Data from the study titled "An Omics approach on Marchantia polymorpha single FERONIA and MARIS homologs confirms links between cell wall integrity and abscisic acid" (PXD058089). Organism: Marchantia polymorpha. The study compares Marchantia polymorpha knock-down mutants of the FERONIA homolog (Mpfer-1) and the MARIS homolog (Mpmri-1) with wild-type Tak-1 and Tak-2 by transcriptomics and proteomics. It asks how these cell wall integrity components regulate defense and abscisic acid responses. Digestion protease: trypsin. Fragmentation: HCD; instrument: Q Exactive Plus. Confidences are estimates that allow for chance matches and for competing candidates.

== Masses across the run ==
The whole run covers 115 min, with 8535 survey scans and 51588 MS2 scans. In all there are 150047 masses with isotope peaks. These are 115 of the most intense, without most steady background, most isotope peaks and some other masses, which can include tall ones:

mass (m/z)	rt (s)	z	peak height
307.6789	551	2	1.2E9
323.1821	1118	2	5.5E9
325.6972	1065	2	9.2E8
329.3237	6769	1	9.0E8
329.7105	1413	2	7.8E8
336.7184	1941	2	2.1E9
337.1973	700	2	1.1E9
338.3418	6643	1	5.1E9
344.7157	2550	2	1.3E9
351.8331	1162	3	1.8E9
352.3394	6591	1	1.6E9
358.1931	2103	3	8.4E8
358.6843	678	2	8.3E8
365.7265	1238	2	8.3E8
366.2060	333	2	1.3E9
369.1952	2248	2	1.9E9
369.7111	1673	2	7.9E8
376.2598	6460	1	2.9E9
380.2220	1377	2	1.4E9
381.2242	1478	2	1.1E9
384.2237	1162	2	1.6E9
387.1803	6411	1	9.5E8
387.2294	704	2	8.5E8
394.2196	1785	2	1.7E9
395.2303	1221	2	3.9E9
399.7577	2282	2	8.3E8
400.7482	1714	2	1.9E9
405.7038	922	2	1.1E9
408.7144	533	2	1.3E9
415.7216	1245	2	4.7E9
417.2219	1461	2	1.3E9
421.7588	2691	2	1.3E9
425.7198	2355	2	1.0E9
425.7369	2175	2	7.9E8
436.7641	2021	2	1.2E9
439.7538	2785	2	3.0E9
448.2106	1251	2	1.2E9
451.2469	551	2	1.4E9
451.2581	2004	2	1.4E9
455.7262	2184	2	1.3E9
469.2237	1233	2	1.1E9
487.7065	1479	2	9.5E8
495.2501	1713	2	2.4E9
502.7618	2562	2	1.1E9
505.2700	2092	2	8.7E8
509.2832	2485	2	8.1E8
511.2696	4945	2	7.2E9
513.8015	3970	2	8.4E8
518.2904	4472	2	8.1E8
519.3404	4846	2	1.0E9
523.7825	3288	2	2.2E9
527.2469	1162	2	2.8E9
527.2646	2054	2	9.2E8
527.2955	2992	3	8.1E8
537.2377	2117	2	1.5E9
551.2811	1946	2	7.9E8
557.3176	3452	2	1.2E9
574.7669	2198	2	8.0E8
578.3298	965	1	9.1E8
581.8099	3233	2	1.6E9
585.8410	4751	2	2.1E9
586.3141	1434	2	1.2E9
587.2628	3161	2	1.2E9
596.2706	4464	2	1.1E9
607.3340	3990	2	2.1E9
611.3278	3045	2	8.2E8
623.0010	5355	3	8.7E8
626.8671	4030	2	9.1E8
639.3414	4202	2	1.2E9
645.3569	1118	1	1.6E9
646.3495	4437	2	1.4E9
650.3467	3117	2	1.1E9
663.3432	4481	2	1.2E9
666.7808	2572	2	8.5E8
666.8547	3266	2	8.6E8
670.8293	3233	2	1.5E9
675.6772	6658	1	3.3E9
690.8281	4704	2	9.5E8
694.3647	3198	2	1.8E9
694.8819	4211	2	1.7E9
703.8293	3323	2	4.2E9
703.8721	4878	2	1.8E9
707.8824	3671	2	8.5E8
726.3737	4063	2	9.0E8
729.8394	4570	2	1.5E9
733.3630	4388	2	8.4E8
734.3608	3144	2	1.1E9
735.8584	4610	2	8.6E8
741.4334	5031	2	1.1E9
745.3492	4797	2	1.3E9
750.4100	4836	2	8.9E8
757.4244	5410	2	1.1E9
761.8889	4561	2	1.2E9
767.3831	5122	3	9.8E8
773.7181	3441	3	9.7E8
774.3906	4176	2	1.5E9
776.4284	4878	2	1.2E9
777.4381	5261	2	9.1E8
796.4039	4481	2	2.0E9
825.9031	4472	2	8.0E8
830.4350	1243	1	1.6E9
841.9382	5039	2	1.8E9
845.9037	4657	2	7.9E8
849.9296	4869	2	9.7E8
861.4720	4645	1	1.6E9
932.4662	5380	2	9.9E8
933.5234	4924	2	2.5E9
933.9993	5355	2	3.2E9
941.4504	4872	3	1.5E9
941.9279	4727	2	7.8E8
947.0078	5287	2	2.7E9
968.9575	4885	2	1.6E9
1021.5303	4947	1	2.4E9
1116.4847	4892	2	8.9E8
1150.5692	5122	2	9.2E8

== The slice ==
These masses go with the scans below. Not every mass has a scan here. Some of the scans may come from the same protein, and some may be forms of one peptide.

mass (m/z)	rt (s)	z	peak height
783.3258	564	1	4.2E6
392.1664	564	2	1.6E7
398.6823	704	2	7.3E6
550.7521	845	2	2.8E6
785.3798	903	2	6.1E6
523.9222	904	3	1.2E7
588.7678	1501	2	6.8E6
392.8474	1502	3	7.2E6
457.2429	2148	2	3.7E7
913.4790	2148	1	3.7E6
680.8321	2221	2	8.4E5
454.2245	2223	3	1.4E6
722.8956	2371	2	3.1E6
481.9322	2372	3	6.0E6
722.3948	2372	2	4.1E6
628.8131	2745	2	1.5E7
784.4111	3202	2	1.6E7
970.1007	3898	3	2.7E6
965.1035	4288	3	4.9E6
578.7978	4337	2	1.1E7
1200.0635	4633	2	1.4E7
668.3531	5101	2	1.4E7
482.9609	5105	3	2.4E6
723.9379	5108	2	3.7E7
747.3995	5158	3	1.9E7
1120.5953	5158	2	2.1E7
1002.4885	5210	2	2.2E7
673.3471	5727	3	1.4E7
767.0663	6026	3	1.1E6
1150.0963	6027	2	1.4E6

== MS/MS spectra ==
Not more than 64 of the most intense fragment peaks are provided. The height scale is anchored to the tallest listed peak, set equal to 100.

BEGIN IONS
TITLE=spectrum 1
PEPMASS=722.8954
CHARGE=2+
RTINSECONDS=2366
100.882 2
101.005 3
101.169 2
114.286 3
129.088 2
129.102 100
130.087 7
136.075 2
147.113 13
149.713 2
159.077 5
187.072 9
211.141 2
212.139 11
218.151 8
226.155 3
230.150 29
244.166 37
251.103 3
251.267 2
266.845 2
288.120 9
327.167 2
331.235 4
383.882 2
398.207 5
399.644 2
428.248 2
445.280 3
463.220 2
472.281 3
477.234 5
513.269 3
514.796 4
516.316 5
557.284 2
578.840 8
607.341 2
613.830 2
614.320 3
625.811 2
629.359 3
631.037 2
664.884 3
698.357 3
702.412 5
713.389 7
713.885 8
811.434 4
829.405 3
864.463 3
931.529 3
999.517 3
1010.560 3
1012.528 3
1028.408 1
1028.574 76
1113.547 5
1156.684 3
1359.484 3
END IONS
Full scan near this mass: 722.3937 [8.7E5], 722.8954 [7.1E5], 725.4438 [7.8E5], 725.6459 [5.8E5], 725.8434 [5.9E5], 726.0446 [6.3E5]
Peptide call: DATKPTQSVANLAK picked at isotope +1
Confidence: 0.99
Peak identities:
ion	m/z
y1	147.113
y2	218.151
y3	331.235
y4	445.280
y5	516.316
y7	702.412
y9	931.529
y10	1028.574
y10++	514.796
y11	1156.684
y11++	578.840
y12++	629.359
y13++	664.884
b2	187.072
b3	288.120
b5	513.269
b6	614.320
b8	829.405
b10	999.517
b11	1113.547
b11++	557.284
b12++	613.830
y1-H2O	129.102
y1-NH3	130.087
y4-NH3	428.248
y10-H2O	1010.560
b4-H2O	398.207
a2	159.077
precursor-H2O++	713.389
precursor-NH3++	713.885
TK-H2O internal	212.139
KP internal	226.155
TK internal	230.150
PTQ internal	327.167

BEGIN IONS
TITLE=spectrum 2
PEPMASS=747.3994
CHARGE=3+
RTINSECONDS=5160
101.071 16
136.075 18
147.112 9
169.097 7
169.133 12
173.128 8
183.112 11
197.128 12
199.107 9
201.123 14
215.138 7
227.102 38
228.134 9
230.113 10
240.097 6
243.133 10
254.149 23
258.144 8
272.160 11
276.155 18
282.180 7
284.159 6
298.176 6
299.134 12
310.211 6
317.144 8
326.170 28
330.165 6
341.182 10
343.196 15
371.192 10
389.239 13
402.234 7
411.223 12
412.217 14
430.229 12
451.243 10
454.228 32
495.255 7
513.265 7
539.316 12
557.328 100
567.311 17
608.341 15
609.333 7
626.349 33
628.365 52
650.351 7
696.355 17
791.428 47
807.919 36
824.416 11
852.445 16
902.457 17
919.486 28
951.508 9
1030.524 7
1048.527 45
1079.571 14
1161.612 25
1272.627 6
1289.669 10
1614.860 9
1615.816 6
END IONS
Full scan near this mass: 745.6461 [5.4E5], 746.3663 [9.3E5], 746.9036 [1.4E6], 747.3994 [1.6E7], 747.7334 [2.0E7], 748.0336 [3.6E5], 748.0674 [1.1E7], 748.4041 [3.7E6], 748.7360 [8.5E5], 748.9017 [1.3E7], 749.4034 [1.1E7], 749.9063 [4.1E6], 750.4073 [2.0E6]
Peptide call: LSAASPVPEVQLEQYAPALEK
Confidence: 0.99
Peak identities:
ion	m/z
y1	147.112
y2	276.155
y3	389.239
y5	557.328
y6	628.365
y7	791.428
y8	919.486
y9	1048.527
y10	1161.612
y11	1289.669
y14++	807.919
b2	201.123
b3	272.160
b4	343.196
b5	430.229
b7	626.349
b9	852.445
b10	951.508
b11	1079.571
y2-H2O	258.144
y5-H2O	539.316
y8-NH3	902.457
y8-H2O++	451.243
y9-H2O	1030.524
b2-H2O	183.112
b3-H2O	254.149
b5-H2O	412.217
b7-H2O	608.341
a2	173.128
a5	402.234
AP internal	169.097
PV-CO internal	169.133
PV internal	197.128
PE-CO internal	199.107
LE-CO internal	215.138
PE internal	227.102
VQ internal	228.134
SAA internal	230.113
LE internal	243.133
PAL internal	282.180
SPV internal	284.159
SAAS internal	317.144
VPE internal	326.170
QLE internal	371.192
PALE internal	411.223
PEVQ internal	454.228
PEVQL internal	567.311
PVPEVQ internal	650.351
PEVQLE internal	696.355
imm. Q	101.071
imm. Y	136.075

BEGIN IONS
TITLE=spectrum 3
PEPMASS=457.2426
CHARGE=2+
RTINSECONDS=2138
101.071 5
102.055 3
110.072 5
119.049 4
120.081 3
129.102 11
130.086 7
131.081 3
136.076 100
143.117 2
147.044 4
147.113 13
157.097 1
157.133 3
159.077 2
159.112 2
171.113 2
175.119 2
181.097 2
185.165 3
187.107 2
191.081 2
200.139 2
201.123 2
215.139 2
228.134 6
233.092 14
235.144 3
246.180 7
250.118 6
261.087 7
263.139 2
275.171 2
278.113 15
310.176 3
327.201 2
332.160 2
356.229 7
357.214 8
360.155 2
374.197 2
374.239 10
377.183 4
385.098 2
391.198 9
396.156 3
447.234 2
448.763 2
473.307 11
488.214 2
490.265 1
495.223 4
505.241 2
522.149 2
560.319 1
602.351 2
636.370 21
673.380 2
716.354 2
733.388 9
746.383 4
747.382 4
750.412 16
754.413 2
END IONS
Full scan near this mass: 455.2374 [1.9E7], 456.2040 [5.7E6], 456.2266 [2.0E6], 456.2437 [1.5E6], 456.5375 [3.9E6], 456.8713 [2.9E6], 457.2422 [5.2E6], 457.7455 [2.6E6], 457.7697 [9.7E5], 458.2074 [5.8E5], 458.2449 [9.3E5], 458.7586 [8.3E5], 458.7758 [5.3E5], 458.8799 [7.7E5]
Peptide call: YNYVQVK
Confidence: 0.99
Peak identities:
ion	m/z
y1	147.113
y2	246.180
y3	374.239
y4	473.307
y5	636.370
y6	750.412
b2	278.113
y1-H2O	129.102
y1-NH3	130.086
y3-H2O	356.229
y3-NH3	357.214
y5-NH3++	310.176
y6-NH3	733.388
b2-NH3	261.087
a2	250.118
VQ-CO internal	200.139
VQ internal	228.134
YV-CO internal	235.144
YV internal	263.139
VQV internal	327.201
NYV internal	377.183
YVQ internal	391.198
YVQV internal	490.265
NYVQ internal	505.241
imm. Q	101.071
imm. Y	136.076

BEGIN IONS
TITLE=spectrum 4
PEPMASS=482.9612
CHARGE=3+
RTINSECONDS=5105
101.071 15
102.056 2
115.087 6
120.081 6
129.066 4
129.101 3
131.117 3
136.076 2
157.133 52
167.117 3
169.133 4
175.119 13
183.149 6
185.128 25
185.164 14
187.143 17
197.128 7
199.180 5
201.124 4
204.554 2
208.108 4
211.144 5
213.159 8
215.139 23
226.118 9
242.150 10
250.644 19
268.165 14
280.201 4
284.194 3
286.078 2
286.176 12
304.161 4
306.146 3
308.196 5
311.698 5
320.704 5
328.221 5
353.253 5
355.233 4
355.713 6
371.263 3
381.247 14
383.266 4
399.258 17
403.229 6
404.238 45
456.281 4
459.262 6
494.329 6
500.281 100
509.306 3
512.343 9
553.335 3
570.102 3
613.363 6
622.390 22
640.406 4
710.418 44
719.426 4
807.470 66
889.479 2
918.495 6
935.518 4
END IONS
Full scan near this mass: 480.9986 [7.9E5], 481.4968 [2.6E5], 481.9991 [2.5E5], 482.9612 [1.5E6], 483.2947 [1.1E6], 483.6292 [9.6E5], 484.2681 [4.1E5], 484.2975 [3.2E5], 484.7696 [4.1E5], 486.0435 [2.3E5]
Peptide call: ALTLIQPPLPVER
Confidence: 0.99
Peak identities:
ion	m/z
y1	175.119
y2	304.161
y3	403.229
y4	500.281
y4++	250.644
y5	613.363
y6	710.418
y6++	355.713
y7	807.470
y7++	404.238
b2	185.128
b3	286.176
b4	399.258
b5	512.343
b6	640.406
y8-NH3	918.495
y8-H2O++	459.262
b2-H2O	167.117
b3-H2O	268.165
b4-H2O	381.247
b5-H2O	494.329
b6-H2O	622.390
a2	157.133
a4	371.263
PV-CO internal	169.133
PL-CO internal	183.149
LT-CO internal	187.143
PV internal	197.128
PL internal	211.144
LT internal	215.139
QP internal	226.118
IQ internal	242.150
PPL internal	308.196
LTL internal	328.221
LIQ internal	355.233
TLIQ internal	456.281
imm. Q	101.071
imm. E	102.056

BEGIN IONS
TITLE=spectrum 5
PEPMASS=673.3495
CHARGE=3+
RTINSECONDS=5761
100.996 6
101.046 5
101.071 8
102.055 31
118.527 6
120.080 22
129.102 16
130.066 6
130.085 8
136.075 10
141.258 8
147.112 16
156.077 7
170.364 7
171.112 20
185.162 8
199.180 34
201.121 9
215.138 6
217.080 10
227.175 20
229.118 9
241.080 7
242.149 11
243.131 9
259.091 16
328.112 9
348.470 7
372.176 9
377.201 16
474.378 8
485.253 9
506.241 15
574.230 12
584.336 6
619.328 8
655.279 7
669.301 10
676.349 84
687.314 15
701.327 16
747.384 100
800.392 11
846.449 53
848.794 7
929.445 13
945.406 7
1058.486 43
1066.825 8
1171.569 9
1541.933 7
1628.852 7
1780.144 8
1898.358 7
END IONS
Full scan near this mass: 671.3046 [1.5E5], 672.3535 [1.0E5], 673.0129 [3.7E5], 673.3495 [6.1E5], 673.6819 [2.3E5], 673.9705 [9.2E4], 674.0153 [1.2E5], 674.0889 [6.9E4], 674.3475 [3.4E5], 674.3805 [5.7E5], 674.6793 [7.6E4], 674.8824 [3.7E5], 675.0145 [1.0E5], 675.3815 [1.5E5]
Peptide call: unidentified
Some peaks fit a peptide that may have been co-isolated: LLEESEVEEIVAGIETEK (3+), giving y1 147.112, b2 227.175, y3 377.201, y5 619.328, y6 676.349, y7 747.384, b8 929.445, b9 1058.486, b10 1171.569

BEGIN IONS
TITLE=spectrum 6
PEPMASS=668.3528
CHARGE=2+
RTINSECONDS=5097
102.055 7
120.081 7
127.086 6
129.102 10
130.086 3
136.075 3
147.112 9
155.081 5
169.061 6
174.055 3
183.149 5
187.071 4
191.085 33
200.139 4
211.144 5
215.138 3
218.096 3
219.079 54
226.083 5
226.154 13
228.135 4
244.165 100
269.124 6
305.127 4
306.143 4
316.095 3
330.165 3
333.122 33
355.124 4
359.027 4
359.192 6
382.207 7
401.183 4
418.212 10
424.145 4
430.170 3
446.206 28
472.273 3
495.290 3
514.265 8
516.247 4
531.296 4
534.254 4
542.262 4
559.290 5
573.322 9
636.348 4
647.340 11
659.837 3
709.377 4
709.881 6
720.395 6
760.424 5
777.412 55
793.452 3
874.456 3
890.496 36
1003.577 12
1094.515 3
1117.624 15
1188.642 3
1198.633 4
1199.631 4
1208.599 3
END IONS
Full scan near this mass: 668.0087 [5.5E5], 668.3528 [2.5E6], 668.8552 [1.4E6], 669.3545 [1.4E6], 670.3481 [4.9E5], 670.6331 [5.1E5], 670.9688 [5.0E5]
Peptide call: M(+15.99)ANLLGFTLDPK
Confidence: 0.99
Peak identities:
ion	m/z
y1	147.112
y2	244.165
y3	359.192
y4	472.273
y5	573.322
y6	720.395
y7	777.412
y8	890.496
y9	1003.577
y10	1117.624
b2	219.079
b3	333.122
b4	446.206
b5	559.290
y1-H2O	129.102
y1-NH3	130.086
y2-H2O	226.154
b2-CH4SO	155.081
b3-CH4SO	269.124
b3-NH3	316.095
b4-CH4SO	382.207
b5-CH4SO	495.290
b5-NH3	542.262
a2	191.085
a3	305.127
a4	418.212
a5	531.296
precursor-CH4SO++	636.348
precursor-NH3++	659.837
NL-CO internal	200.139
TL internal	215.138
NL internal	228.135
GFT internal	306.143
TLD internal	330.165
imm. F	120.081

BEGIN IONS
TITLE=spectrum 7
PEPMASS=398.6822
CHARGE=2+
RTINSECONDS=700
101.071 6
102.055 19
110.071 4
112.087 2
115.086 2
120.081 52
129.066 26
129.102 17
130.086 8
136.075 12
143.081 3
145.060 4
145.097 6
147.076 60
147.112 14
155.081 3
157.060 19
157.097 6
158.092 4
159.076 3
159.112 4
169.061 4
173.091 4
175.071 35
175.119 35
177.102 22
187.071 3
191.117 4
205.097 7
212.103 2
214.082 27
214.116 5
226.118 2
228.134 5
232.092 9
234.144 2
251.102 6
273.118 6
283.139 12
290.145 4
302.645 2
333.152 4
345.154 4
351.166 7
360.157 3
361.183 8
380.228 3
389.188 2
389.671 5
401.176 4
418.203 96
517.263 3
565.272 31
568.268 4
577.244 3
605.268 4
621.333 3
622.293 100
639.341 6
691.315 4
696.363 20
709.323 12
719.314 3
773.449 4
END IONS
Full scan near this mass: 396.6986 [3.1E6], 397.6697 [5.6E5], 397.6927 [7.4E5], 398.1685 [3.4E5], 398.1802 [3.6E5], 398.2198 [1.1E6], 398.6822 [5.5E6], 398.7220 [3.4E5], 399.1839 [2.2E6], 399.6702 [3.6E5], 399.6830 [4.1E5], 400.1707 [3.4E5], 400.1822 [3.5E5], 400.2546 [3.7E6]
Peptide call: SSGFGADR
Confidence: 0.99
Peak identities:
ion	m/z
y1	175.119
y2	290.145
y3	361.183
y4	418.203
y5	565.272
y5++	283.139
y6	622.293
y7	709.323
b2	175.071
b3	232.092
y1-NH3	158.092
y2-NH3	273.118
y4-NH3	401.176
y6-NH3	605.268
y6-H2O++	302.645
y7-H2O	691.315
b2-H2O	157.060
b3-H2O	214.082
a2	147.076
GA-CO internal	101.071
GA internal	129.066
SG internal	145.060
AD-CO internal	159.076
GF-CO internal	177.102
AD internal	187.071
GF internal	205.097
GFGA internal	333.152
imm. R-NH3	112.087
imm. F	120.081

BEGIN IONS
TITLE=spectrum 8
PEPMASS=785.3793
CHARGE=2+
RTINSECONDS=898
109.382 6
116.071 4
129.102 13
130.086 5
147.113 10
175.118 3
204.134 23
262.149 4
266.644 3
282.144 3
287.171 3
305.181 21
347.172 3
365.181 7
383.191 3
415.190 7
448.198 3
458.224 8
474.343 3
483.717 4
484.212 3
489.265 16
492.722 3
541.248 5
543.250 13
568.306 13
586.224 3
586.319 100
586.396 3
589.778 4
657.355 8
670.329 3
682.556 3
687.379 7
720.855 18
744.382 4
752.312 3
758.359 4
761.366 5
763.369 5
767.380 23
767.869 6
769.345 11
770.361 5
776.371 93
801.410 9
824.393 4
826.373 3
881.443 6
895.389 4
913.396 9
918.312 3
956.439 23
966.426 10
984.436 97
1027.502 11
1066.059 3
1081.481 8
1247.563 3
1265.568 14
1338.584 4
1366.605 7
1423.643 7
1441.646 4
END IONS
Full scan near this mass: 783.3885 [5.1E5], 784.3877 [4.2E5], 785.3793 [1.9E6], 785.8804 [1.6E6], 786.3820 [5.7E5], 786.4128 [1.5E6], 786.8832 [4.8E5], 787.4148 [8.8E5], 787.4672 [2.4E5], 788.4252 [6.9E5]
Peptide call: EREQPEGSAPPSTGK
Confidence: 0.99
Peak identities:
ion	m/z
y1	147.113
y2	204.134
y3	305.181
y5	489.265
y6	586.319
y7	657.355
y8	744.382
y9	801.410
y11	1027.502
y14++	720.855
b3	415.190
b4	543.250
b6	769.345
b7	826.373
b8	913.396
b9	984.436
b9++	492.722
b10	1081.481
b10++	541.248
b11++	589.778
b12	1265.568
b14	1423.643
y1-H2O	129.102
y1-NH3	130.086
y3-H2O	287.171
y6-H2O	568.306
b6-NH3	752.312
b8-H2O	895.389
b8-H2O++	448.198
b9-H2O	966.426
b9-H2O++	483.717
b9-NH3++	484.212
b12-H2O	1247.563
a9	956.439
precursor-H2O++	776.371
PPS internal	282.144
PPST internal	383.191

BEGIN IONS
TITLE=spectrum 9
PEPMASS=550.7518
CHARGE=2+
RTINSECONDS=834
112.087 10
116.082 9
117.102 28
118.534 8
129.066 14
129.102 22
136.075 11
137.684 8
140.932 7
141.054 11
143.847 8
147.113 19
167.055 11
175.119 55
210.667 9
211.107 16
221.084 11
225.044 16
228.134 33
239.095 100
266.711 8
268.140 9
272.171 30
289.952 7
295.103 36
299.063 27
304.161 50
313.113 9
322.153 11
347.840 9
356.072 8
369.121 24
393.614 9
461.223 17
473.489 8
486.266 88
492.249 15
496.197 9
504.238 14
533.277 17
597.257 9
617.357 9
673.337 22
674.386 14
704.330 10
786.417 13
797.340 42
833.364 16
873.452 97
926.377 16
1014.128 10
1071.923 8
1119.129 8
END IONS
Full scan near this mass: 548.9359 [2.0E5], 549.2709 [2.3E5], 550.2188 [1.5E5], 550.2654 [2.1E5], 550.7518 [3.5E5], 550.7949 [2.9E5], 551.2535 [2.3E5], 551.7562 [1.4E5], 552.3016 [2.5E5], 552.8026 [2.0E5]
Peptide call: (-17.03)-QREAEAEER
Confidence: 0.99
Peak identities:
ion	m/z
y1	175.119
y2	304.161
y4	504.238
y6	704.330
y7	833.364
b2	268.140
b5	597.257
b7	797.340
b8	926.377
imm. R-NH3	112.087

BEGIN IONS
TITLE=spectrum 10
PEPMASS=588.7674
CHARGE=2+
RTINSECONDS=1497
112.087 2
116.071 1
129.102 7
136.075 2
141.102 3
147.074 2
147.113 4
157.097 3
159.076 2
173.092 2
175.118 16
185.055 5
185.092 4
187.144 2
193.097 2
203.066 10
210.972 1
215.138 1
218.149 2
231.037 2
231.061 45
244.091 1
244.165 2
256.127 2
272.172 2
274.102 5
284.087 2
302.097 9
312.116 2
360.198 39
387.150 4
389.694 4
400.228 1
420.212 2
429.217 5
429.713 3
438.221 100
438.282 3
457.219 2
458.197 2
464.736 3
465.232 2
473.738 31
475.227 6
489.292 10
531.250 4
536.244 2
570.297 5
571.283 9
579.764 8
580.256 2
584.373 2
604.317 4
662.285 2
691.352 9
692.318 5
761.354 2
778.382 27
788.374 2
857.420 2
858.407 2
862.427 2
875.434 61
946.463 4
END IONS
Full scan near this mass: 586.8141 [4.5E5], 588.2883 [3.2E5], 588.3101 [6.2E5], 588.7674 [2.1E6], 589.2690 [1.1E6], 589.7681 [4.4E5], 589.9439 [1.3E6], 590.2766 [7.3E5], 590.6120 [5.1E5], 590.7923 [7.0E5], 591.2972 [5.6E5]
Peptide call: DDAPSSDKWR
Confidence: 0.99
Peak identities:
ion	m/z
y1	175.118
y3	489.292
y4	604.317
y5	691.352
y6	778.382
y6++	389.694
y7	875.434
y7++	438.221
y8	946.463
y8++	473.738
y9++	531.250
b2	231.061
b3	302.097
y6-NH3	761.354
y7-H2O	857.420
y7-NH3	858.407
y7-H2O++	429.217
y8-H2O++	464.736
b3-H2O	284.087
a2	203.066
a3	274.102
precursor-H2O++	579.764
precursor-NH3++	580.256
PS-CO internal	157.097
PS internal	185.092
APS internal	256.127
PSSD internal	387.150
imm. R-NH3	112.087

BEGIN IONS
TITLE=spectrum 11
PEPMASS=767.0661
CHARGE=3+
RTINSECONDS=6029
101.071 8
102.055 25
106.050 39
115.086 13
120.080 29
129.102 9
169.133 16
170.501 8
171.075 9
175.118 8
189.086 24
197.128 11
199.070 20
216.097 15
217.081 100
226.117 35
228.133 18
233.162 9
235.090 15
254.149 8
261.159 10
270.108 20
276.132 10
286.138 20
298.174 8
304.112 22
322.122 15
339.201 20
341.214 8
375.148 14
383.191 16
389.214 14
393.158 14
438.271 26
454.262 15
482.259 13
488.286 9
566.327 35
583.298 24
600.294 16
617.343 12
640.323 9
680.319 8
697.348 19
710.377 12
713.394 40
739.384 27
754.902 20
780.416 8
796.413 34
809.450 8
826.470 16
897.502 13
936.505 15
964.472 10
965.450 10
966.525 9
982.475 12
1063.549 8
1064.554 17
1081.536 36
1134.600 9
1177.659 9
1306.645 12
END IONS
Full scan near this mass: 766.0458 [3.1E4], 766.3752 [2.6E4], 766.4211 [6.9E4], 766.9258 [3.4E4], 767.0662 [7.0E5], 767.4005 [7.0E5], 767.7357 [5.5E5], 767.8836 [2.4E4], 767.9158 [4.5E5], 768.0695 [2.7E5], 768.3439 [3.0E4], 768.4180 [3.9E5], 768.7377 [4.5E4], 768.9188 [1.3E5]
Peptide call: GDLPVTGVENVPQLVQFIASES
Confidence: 0.99
Peak identities:
ion	m/z
y1	106.050
y2	235.090
y3	322.122
y4	393.158
b3	286.138
b4	383.191
b5	482.259
b6	583.298
b7	640.323
b8	739.384
b10	982.475
b11	1081.536
b13	1306.645
y2-H2O	217.081
y3-H2O	304.112
y4-H2O	375.148
b10-H2O	964.472
b10-NH3	965.450
b11-H2O	1063.549
a5	454.262
PVT internal	298.174
PQL internal	339.201
QLV internal	341.214
QFI internal	389.214
LVQF internal	488.286
PQLVQ internal	566.327
PQLVQF internal	713.394
imm. Q	101.071
imm. E	102.055
imm. F	120.080

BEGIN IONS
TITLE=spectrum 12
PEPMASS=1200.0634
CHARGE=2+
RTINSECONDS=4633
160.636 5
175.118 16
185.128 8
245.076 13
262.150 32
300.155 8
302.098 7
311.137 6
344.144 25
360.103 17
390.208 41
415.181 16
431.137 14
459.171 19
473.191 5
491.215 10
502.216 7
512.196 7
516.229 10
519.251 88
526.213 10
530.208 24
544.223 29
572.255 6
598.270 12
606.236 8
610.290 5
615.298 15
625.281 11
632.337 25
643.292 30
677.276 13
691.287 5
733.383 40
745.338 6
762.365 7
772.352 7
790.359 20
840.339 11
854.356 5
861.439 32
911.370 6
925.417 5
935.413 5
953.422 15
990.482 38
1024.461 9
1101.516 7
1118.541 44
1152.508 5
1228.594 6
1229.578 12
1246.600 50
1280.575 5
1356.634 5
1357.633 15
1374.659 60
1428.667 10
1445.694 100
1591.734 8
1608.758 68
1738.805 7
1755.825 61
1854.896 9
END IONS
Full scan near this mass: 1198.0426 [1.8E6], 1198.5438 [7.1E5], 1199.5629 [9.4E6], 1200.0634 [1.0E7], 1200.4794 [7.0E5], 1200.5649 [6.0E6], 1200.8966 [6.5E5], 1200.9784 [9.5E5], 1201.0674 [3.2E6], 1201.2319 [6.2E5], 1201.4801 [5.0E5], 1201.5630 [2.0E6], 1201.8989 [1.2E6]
Peptide call: LADDEVFYAQQQEQTIEQSR picked at isotope +1
Confidence: 0.99
Peak identities:
ion	m/z
y1	175.118
y2	262.150
y3	390.208
y4	519.251
y5	632.337
y6	733.383
y7	861.439
y8	990.482
y9	1118.541
y10	1246.600
y11	1374.659
y12	1445.694
y13	1608.758
y14	1755.825
y15	1854.896
b2	185.128
b3	300.155
b4	415.181
b5	544.223
b6	643.292
b7	790.359
b8	953.422
b9	1024.461
b10	1152.508
b11	1280.575
y9-NH3	1101.516
y10-H2O	1228.594
y10-NH3	1229.578
y11-NH3	1357.633
y12-NH3	1428.667
y13-NH3	1591.734
y14-NH3	1738.805
b5-H2O	526.213
b6-H2O	625.281
b7-H2O	772.352
b8-H2O	935.413
a5	516.229
a6	615.298
a7	762.365
DE internal	245.076
ADD internal	302.098
FY internal	311.137
DEV internal	344.144
DDE internal	360.103
ADDE internal	431.137
DDEV internal	459.171
DEVF internal	491.215

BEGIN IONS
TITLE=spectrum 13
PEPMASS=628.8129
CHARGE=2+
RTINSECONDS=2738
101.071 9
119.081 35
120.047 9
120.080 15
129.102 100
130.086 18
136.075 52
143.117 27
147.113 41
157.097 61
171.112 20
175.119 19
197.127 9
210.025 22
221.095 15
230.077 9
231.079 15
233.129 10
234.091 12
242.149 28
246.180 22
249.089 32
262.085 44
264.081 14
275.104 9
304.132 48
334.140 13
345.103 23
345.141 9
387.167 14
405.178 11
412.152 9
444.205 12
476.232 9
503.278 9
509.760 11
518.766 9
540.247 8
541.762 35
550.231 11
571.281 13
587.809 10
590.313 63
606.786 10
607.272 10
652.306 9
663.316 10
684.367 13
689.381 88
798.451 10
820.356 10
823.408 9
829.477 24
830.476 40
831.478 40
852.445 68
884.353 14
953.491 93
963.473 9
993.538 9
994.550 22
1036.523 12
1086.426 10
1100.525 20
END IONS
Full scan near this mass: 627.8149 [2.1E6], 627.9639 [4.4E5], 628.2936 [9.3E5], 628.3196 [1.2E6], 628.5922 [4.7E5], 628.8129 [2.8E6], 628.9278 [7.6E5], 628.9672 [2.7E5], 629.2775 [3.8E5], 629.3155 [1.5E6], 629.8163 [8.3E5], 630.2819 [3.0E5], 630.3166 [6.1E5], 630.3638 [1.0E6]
Peptide call: GVM(+15.99)TYVSQEVK
Confidence: 0.99
Peak identities:
ion	m/z
y1	147.113
y2	246.180
y4	503.278
y5	590.313
y6	689.381
y7	852.445
y8	953.491
y9	1100.525
b2	157.097
b3	304.132
b4	405.178
y1-NH3	130.086
y9-CH4SO	1036.523
y9-H2O++	541.762
b4-H2O	387.167
b5-H2O	550.231
a2	129.102
M(+15.99)T-CO internal	221.095
M(+15.99)T-H2O internal	231.079
M(+15.99)T internal	249.089
SQE internal	345.141
M(+15.99)TY internal	412.152
VSQE internal	444.205
imm. Q	101.071
imm. Y	136.075

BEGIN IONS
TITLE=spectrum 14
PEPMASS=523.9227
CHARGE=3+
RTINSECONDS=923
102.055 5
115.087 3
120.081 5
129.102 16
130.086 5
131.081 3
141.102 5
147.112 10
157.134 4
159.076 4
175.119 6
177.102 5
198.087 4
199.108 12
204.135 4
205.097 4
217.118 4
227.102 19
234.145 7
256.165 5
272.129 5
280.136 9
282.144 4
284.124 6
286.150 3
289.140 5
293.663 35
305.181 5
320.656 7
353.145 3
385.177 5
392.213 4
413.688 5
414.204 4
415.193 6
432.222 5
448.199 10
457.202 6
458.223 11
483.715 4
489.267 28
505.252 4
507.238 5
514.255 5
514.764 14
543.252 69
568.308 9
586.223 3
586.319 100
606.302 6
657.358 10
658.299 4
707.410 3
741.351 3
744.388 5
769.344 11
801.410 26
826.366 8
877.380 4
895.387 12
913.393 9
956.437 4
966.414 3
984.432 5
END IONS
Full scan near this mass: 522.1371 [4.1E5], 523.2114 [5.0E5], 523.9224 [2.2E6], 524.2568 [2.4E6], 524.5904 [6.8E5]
The same neutral mass as scan 8, in a different charge state and at about the same time. Shared peaks include that scan's y1, y2, y3, y5, y6, y7, y8 and y9.
Peptide call: EREQPEGSAPPSTGK
Confidence: 0.99
Peak identities:
ion	m/z
y1	147.112
y2	204.135
y3	305.181
y4	392.213
y5	489.267
y6	586.319
y6++	293.663
y7	657.358
y8	744.388
y9	801.410
y11++	514.255
b2	286.150
b3	415.193
b4	543.252
b4++	272.129
b5++	320.656
b6	769.344
b6++	385.177
b7	826.366
b7++	413.688
b8	913.393
b8++	457.202
b9	984.432
y1-H2O	129.102
y1-NH3	130.086
y6-H2O	568.308
y11-H2O++	505.252
b8-H2O	895.387
b8-H2O++	448.199
b9-H2O++	483.715
a1	102.055
a6	741.351
a9	956.437
SA-CO internal	131.081
SA internal	159.076
PE-CO internal	199.108
PE internal	227.102
PPS internal	282.144
PEG internal	284.124

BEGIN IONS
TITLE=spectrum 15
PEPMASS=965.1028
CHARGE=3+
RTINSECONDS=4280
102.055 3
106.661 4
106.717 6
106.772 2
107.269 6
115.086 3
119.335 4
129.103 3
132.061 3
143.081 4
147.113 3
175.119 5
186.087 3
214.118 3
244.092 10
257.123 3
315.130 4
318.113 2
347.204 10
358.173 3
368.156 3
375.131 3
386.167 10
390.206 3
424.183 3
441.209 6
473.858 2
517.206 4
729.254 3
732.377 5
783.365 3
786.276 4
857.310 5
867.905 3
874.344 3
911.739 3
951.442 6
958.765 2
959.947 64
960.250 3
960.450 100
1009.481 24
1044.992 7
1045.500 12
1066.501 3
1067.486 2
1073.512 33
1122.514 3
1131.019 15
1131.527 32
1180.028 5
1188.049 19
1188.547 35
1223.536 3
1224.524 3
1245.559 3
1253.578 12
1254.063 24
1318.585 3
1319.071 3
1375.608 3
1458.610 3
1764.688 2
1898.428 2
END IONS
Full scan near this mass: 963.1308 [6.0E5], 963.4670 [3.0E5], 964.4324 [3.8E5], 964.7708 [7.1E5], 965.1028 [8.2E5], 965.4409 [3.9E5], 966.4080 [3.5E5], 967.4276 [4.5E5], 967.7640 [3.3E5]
Peptide call: AAGGEMNDGAVPSAVMTEENIDRNDTAR picked at isotope +2
Confidence: 0.85
Also possible: AAGGEMN(+0.98)DGAVPSAVMTEENIDRNDTAR picked at isotope +1 (prob. 0.10)
Peak identities (top candidate):
ion	m/z
y1	175.119
y3	347.204
y6	732.377
y15++	867.905
y17++	959.947
y18++	1009.481
y19++	1044.992
y20++	1073.512
y21++	1131.019
y22++	1188.049
y23++	1253.578
b2	143.081
b4	257.123
b5	386.167
b6	517.206
b10	874.344
b16	1458.610
y6-NH3++	358.173
y17-NH3++	951.442
y21-NH3++	1122.514
b5-H2O	368.156
b8-NH3	729.254
b9-NH3	786.276
b10-NH3	857.310
a2	115.086
precursor-NH3+++	958.765
AGG internal	186.087
EN internal	244.092
AGGE internal	315.130
GEM internal	318.113
EMN internal	375.131
imm. E	102.055
y17++ M+1	960.450
y19++ M+1	1045.500
y21++ M+1	1131.527
y22++ M+1	1188.547

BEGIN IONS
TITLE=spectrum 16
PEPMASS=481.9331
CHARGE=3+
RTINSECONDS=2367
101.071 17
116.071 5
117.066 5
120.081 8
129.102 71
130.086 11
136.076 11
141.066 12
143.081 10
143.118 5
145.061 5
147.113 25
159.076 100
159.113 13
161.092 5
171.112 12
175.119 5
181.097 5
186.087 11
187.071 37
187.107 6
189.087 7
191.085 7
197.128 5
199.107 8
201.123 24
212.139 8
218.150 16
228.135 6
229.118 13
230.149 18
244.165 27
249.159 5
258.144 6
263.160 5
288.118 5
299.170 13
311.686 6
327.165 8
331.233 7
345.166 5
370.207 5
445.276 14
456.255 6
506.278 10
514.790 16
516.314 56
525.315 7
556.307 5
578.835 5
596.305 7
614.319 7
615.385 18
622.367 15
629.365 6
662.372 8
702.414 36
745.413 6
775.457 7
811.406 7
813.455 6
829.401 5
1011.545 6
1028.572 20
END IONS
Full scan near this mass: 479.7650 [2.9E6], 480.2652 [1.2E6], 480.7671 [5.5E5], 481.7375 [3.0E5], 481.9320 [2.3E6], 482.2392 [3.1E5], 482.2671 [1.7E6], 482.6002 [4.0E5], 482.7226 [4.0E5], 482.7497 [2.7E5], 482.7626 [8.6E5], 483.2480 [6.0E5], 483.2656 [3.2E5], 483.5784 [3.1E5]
Peptide call: DATKPTQSVANLAK
Confidence: 0.99
Peak identities:
ion	m/z
y1	147.113
y2	218.150
y3	331.233
y4	445.276
y5	516.314
y6	615.385
y7	702.414
y10	1028.572
y10++	514.790
y11++	578.835
y12++	629.365
b2	187.071
b3	288.118
b6	614.319
b8	829.401
y1-H2O	129.102
y1-NH3	130.086
y2-NH3	201.123
y10-NH3	1011.545
y10-NH3++	506.278
b6-H2O	596.305
a2	159.076
VA-CO internal	143.118
SV-CO internal	159.113
VA internal	171.112
PT-H2O internal	181.097
AN internal	186.087
SV internal	187.107
PT internal	199.107
TK-H2O internal	212.139
NL internal	228.135
TK internal	230.149
SVA internal	258.144
ANL internal	299.170
PTQ internal	327.165
ANLA internal	370.207
imm. Q	101.071

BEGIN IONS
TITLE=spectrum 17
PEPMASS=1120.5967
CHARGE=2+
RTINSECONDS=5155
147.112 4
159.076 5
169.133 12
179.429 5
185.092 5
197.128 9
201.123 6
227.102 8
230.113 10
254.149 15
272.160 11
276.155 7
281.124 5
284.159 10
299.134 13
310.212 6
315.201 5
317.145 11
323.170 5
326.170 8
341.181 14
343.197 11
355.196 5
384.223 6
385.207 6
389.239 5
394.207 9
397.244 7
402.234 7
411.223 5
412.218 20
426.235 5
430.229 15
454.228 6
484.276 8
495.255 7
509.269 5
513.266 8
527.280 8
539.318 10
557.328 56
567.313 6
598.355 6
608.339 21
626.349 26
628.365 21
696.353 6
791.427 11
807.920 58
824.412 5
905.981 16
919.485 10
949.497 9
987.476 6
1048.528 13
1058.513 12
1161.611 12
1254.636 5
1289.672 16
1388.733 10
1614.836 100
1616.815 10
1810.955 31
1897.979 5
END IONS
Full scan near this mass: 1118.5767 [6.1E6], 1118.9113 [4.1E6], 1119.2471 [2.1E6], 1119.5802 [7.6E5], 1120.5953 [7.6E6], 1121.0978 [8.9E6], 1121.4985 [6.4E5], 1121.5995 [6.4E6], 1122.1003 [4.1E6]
The same neutral mass as scan 2, at another charge and at about the same time. Shared peaks include scan 2's y5, y6, y7, y8, y9, y10, y11 and y14++.
Peptide call: LSAASPVPEVQLEQYAPALEK
Confidence: 0.99
Peak identities:
ion	m/z
y1	147.112
y2	276.155
y3	389.239
y5	557.328
y6	628.365
y7	791.427
y8	919.485
y9	1048.528
y10	1161.611
y11	1289.672
y12	1388.733
y14	1614.836
y14++	807.920
y16	1810.955
y16++	905.981
y17	1897.979
y17++	949.497
b2	201.123
b3	272.160
b4	343.197
b5	430.229
b6	527.280
b7	626.349
y5-H2O	539.318
b3-H2O	254.149
b5-H2O	412.218
b6-H2O	509.269
b7-H2O	608.339
a4	315.201
a5	402.234
a7	598.355
SA internal	159.076
PV-CO internal	169.133
SP internal	185.092
PV internal	197.128
PE internal	227.102
SAA internal	230.113
SPV internal	284.159
SAAS internal	317.145
VPE internal	326.170
ASPV internal	355.196
PALE internal	411.223
PEVQ internal	454.228
PEVQL internal	567.313
PEVQLE internal	696.353

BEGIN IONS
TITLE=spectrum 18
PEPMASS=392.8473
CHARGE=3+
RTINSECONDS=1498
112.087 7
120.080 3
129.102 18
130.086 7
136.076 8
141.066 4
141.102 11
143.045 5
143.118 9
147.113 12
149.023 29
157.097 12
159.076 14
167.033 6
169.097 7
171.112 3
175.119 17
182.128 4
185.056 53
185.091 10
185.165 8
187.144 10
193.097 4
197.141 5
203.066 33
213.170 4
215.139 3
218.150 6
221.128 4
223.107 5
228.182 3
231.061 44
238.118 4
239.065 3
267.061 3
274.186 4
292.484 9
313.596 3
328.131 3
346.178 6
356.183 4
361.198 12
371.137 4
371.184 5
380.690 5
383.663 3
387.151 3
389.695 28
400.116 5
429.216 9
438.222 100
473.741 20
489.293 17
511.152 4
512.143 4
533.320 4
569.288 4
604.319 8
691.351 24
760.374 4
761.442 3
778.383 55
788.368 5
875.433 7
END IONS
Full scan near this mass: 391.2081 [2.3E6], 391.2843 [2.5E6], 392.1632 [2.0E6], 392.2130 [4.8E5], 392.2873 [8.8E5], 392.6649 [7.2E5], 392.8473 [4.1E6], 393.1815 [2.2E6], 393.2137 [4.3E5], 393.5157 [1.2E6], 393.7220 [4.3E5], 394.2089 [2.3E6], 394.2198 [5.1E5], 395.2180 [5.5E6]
Same neutral mass as scan 10, at another charge and at about the same time. Shared peaks include scan 10's y3, y4, y5, y6, y6++, y7, y7++ and y8++.
Peptide call: DDAPSSDKWR
Confidence: 0.99
Peak identities:
ion	m/z
y1	175.119
y2	361.198
y3	489.293
y4	604.319
y5	691.351
y5++	346.178
y6	778.383
y6++	389.695
y7	875.433
y7++	438.222
y7+++	292.484
y8++	473.741
b2	231.061
y6-H2O	760.374
y6-H2O++	380.690
y7-H2O++	429.216
a2	203.066
AP-CO internal	141.102
PS-CO internal	157.097
AP internal	169.097
PS internal	185.091
PSSD internal	387.151
imm. R-NH3	112.087

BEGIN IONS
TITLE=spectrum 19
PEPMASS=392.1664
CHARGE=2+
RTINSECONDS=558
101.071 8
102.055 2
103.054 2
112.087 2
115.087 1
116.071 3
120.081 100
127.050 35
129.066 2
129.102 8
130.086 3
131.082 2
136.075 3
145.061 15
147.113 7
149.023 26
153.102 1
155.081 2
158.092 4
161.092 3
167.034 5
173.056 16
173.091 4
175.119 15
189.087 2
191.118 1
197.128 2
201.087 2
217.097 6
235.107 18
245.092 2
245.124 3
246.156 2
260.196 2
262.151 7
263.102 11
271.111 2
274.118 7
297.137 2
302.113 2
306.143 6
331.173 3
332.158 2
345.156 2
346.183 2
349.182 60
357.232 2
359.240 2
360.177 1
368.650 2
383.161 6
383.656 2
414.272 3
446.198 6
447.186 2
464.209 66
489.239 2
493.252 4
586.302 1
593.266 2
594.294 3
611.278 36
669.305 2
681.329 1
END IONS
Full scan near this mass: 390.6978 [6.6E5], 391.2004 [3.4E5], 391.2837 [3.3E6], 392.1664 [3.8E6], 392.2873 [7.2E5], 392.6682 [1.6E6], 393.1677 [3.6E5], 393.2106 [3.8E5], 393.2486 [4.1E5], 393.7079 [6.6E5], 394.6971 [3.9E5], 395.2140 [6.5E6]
Peptide call: GDFDSSR
Confidence: 0.95
Peak identities:
ion	m/z
y1	175.119
y2	262.151
y3	349.182
y4	464.209
y5	611.278
y5++	306.143
b2	173.056
y1-NH3	158.092
y2-NH3	245.124
y3-H2O	331.173
y3-NH3	332.158
y4-H2O	446.198
y4-NH3	447.186
y5-H2O	593.266
y5-H2O++	297.137
b3-H2O	302.113
a2	145.061
precursor-H2O++	383.161
precursor-NH3++	383.656
DF-CO internal	235.107
DF internal	263.102
imm. R-NH3	112.087
imm. F	120.081

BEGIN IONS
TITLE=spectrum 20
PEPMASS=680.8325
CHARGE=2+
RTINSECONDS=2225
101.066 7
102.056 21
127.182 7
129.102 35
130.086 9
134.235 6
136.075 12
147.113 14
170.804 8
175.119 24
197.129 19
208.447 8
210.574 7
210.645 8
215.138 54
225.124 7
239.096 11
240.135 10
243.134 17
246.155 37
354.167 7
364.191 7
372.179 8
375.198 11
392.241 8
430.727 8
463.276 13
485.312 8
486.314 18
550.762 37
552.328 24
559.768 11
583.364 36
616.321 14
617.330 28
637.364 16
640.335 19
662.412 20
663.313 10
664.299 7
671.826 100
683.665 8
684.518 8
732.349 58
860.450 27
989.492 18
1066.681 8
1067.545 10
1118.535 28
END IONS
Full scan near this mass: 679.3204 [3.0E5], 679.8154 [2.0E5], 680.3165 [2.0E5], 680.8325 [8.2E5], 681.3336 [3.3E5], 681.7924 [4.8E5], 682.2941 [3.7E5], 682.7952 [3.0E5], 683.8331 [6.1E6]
Peptide call: EIEEKDLEEAR
Confidence: 0.99
Peak identities:
ion	m/z
y1	175.119
y2	246.155
y3	375.198
y5	617.330
y6	732.349
y7	860.450
y7++	430.727
y8	989.492
y9	1118.535
y9++	559.768
y10++	616.321
b2	243.134
b3	372.179
y9-H2O++	550.762
b2-H2O	225.124
b3-H2O	354.167
a1	102.056
a2	215.138
precursor-H2O++	671.826

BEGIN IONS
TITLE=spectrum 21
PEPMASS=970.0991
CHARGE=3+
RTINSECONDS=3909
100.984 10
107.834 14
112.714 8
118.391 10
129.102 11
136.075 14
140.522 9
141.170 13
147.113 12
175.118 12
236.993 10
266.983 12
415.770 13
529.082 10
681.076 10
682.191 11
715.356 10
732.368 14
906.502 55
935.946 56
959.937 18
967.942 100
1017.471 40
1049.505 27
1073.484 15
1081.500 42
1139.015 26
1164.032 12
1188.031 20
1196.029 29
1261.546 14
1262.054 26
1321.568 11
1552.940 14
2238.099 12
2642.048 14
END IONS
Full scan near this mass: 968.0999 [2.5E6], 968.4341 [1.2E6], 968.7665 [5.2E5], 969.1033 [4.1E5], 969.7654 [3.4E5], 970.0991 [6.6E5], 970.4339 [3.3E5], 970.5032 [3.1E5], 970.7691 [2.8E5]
Peptide call: AAGGEMNDGAVPSAVM(+15.99)TEENIDRNDTAR picked at isotope +1
Confidence: 0.85
Peak identities:
ion	m/z
y1	175.118
y6	732.368
y17++	967.942
y18++	1017.471
y20++	1081.500
y21++	1139.015
y22++	1196.029
y23++	1261.546
y20-CH4SO++	1049.505
y22-CH4SO++	1164.032
y23++ M+1	1262.054

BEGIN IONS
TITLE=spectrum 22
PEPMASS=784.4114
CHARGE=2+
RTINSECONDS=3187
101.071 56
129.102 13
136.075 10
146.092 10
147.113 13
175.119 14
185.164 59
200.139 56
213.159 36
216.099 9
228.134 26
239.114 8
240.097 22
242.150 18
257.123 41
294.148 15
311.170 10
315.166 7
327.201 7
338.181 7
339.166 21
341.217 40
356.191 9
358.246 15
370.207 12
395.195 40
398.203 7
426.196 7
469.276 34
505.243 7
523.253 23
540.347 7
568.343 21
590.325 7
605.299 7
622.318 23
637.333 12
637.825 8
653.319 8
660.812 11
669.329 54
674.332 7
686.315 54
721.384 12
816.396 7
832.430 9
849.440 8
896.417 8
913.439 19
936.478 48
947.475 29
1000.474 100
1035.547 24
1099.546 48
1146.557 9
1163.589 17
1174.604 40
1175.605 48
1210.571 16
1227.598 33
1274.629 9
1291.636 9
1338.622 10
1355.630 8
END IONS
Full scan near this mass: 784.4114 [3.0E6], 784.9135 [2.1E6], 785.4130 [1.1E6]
Peptide call: VLQQVSQVYQTM(+15.99)K
Confidence: 0.99
Peak identities:
ion	m/z
y1	147.113
y2	294.148
y3	395.195
y4	523.253
y5	686.315
y7	913.439
y8	1000.474
y9	1099.546
y10	1227.598
b2	213.159
b3	341.217
b4	469.276
b5	568.343
y1-H2O	129.102
y4-H2O	505.243
y5-CH4SO	622.318
y6-CH4SO	721.384
y7-CH4SO	849.440
y7-NH3	896.417
y8-CH4SO	936.478
y9-CH4SO	1035.547
y10-NH3	1210.571
y10-H2O++	605.299
y11-NH3	1338.622
y11-H2O++	669.329
a2	185.164
a5	540.347
QV-CO internal	200.139
SQ internal	216.099
QV internal	228.134
LQ internal	242.150
QQ internal	257.123
QVS internal	315.166
QQV internal	356.191
LQQ internal	370.207
imm. Q	101.071
imm. Y	136.075

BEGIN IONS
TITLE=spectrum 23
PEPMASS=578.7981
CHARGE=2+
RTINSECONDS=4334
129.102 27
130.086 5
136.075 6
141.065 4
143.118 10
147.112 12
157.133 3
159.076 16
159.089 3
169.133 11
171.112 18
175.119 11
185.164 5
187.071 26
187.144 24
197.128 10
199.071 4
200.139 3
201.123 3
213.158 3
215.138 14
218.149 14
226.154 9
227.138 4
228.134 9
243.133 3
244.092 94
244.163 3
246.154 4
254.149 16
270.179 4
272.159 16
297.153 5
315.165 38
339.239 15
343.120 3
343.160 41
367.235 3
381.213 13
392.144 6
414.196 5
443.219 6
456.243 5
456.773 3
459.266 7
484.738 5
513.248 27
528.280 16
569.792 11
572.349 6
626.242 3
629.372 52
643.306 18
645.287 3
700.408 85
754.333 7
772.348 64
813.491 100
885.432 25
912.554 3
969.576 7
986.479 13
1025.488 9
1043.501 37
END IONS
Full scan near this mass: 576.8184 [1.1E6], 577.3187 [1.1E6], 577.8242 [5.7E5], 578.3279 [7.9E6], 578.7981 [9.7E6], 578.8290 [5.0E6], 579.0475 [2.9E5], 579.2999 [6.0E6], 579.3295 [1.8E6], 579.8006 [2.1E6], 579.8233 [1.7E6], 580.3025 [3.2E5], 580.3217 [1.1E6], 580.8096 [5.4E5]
Peptide call: LGTIEDFYAK
Confidence: 0.99
Peak identities:
ion	m/z
y1	147.112
y2	218.149
y3	381.213
y4	528.280
y5	643.306
y6	772.348
y7	885.432
y7++	443.219
y8	986.479
y9	1043.501
b2	171.112
b3	272.159
y1-H2O	129.102
y1-NH3	130.086
y2-H2O	200.139
y2-NH3	201.123
y6-H2O	754.333
y8-H2O++	484.738
y9-H2O	1025.488
y9-H2O++	513.248
b3-H2O	254.149
b4-H2O	367.235
a2	143.118
a3	244.163
precursor-H2O++	569.792
EDF internal	392.144
imm. Y	136.075
Probable second peptide in the scan: DAGVIAGLNVAR (2+), giving y1 175.119, b2 187.071, b3 244.092, y2 246.154, b4 343.160, b5 456.243, y4 459.266, y5 572.349, y6 629.372, y7 700.408, y8 813.491, y9 912.554, y10 969.576

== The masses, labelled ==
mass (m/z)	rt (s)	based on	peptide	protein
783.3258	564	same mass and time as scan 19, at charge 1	GDFDSSR	Eukaryotic translation initiation factor 3 subunit A (A0AAF6B5K3)
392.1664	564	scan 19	GDFDSSR	Eukaryotic translation initiation factor 3 subunit A (A0AAF6B5K3)
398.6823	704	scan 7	SSGFGADR	Eukaryotic translation initiation factor 3 subunit A (A0AAF6B5K3)
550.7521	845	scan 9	(-17.03)-QREAEAEER	Eukaryotic translation initiation factor 3 subunit A (A0AAF6B5K3)
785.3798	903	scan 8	EREQPEGSAPPSTGK	Eukaryotic translation initiation factor 3 subunit A (A0AAF6B5K3)
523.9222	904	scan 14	EREQPEGSAPPSTGK	Eukaryotic translation initiation factor 3 subunit A (A0AAF6B5K3)
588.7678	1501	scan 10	DDAPSSDKWR	Eukaryotic translation initiation factor 3 subunit A (A0AAF6B5K3)
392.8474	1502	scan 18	DDAPSSDKWR	Eukaryotic translation initiation factor 3 subunit A (A0AAF6B5K3)
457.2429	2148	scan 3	YNYVQVK	Eukaryotic translation initiation factor 3 subunit A (A0AAF6B5K3)
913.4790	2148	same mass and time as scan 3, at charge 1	YNYVQVK	Eukaryotic translation initiation factor 3 subunit A (A0AAF6B5K3)
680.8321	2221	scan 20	EIEEKDLEEAR	Eukaryotic translation initiation factor 3 subunit A (A0AAF6B5K3)
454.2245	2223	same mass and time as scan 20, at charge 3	EIEEKDLEEAR	Eukaryotic translation initiation factor 3 subunit A (A0AAF6B5K3)
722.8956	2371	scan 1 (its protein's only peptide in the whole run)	DATKPTQSVANLAK picked at isotope +1	VOC domain-containing protein (A0A176WMS5) (rests on one peptide)
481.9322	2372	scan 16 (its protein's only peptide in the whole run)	DATKPTQSVANLAK	VOC domain-containing protein (A0A176WMS5) (rests on one peptide)
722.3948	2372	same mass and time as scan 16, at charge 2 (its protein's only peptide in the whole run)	DATKPTQSVANLAK	VOC domain-containing protein (A0A176WMS5) (rests on one peptide)
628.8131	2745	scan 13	GVM(+15.99)TYVSQEVK	Eukaryotic translation initiation factor 3 subunit A (A0AAF6B5K3)
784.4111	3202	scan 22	VLQQVSQVYQTM(+15.99)K	Eukaryotic translation initiation factor 3 subunit A (A0AAF6B5K3)
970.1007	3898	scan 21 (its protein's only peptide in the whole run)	AAGGEMNDGAVPSAVM(+15.99)TEENIDRNDTAR picked at isotope +1	VOC domain-containing protein (A0A176WMS5) (rests on one peptide)
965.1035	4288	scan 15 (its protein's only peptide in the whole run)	AAGGEMNDGAVPSAVMTEENIDRNDTAR picked at isotope +2	VOC domain-containing protein (A0A176WMS5) (rests on one peptide)
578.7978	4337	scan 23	LGTIEDFYAK	SnoaL-like domain-containing protein (A0AAF6AYK9)
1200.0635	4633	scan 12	LADDEVFYAQQQEQTIEQSR picked at isotope +1	Eukaryotic translation initiation factor 3 subunit A (A0AAF6B5K3)
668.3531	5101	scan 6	M(+15.99)ANLLGFTLDPK	Eukaryotic translation initiation factor 3 subunit A (A0AAF6B5K3)
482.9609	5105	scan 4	ALTLIQPPLPVER	Eukaryotic translation initiation factor 3 subunit A (A0AAF6B5K3)
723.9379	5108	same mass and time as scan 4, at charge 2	ALTLIQPPLPVER	Eukaryotic translation initiation factor 3 subunit A (A0AAF6B5K3)
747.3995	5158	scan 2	LSAASPVPEVQLEQYAPALEK	Eukaryotic translation initiation factor 3 subunit A (A0AAF6B5K3)
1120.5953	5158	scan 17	LSAASPVPEVQLEQYAPALEK	Eukaryotic translation initiation factor 3 subunit A (A0AAF6B5K3)
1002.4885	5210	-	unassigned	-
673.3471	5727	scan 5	unassigned	-
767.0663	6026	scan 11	GDLPVTGVENVPQLVQFIASES	SnoaL-like domain-containing protein (A0AAF6AYK9)
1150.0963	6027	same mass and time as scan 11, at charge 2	GDLPVTGVENVPQLVQFIASES	SnoaL-like domain-containing protein (A0AAF6AYK9)

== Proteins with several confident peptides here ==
- Scans 1, 15, 16 and 21: 2 peptides of VOC domain-containing protein (AXG93_2953s1010, A0A176WMS5). These scans cover residues 236-263 and 326-339 of its 468 residues.
- Scans 2, 3, 4, 6, 7, 8, 9, 10, 12, 13, 14, 17, 18, 19, 20 and 22: 13 peptides of Eukaryotic translation initiation factor 3 subunit A (Mp_4g02610, A0AAF6B5K3). These scans cover residues 352-363, 383-393, 426-446, 452-464, 490-496, 530-542, 623-633, 714-733, 845-853, 944-958, 977-983, 1042-1049 and 1067-1076 of its 1094 residues.
- Scans 11 and 23: 2 peptides of SnoaL-like domain-containing protein (Mp_3g08110, A0AAF6AYK9). These scans cover residues 61-70 and 159-180 of its 180 residues.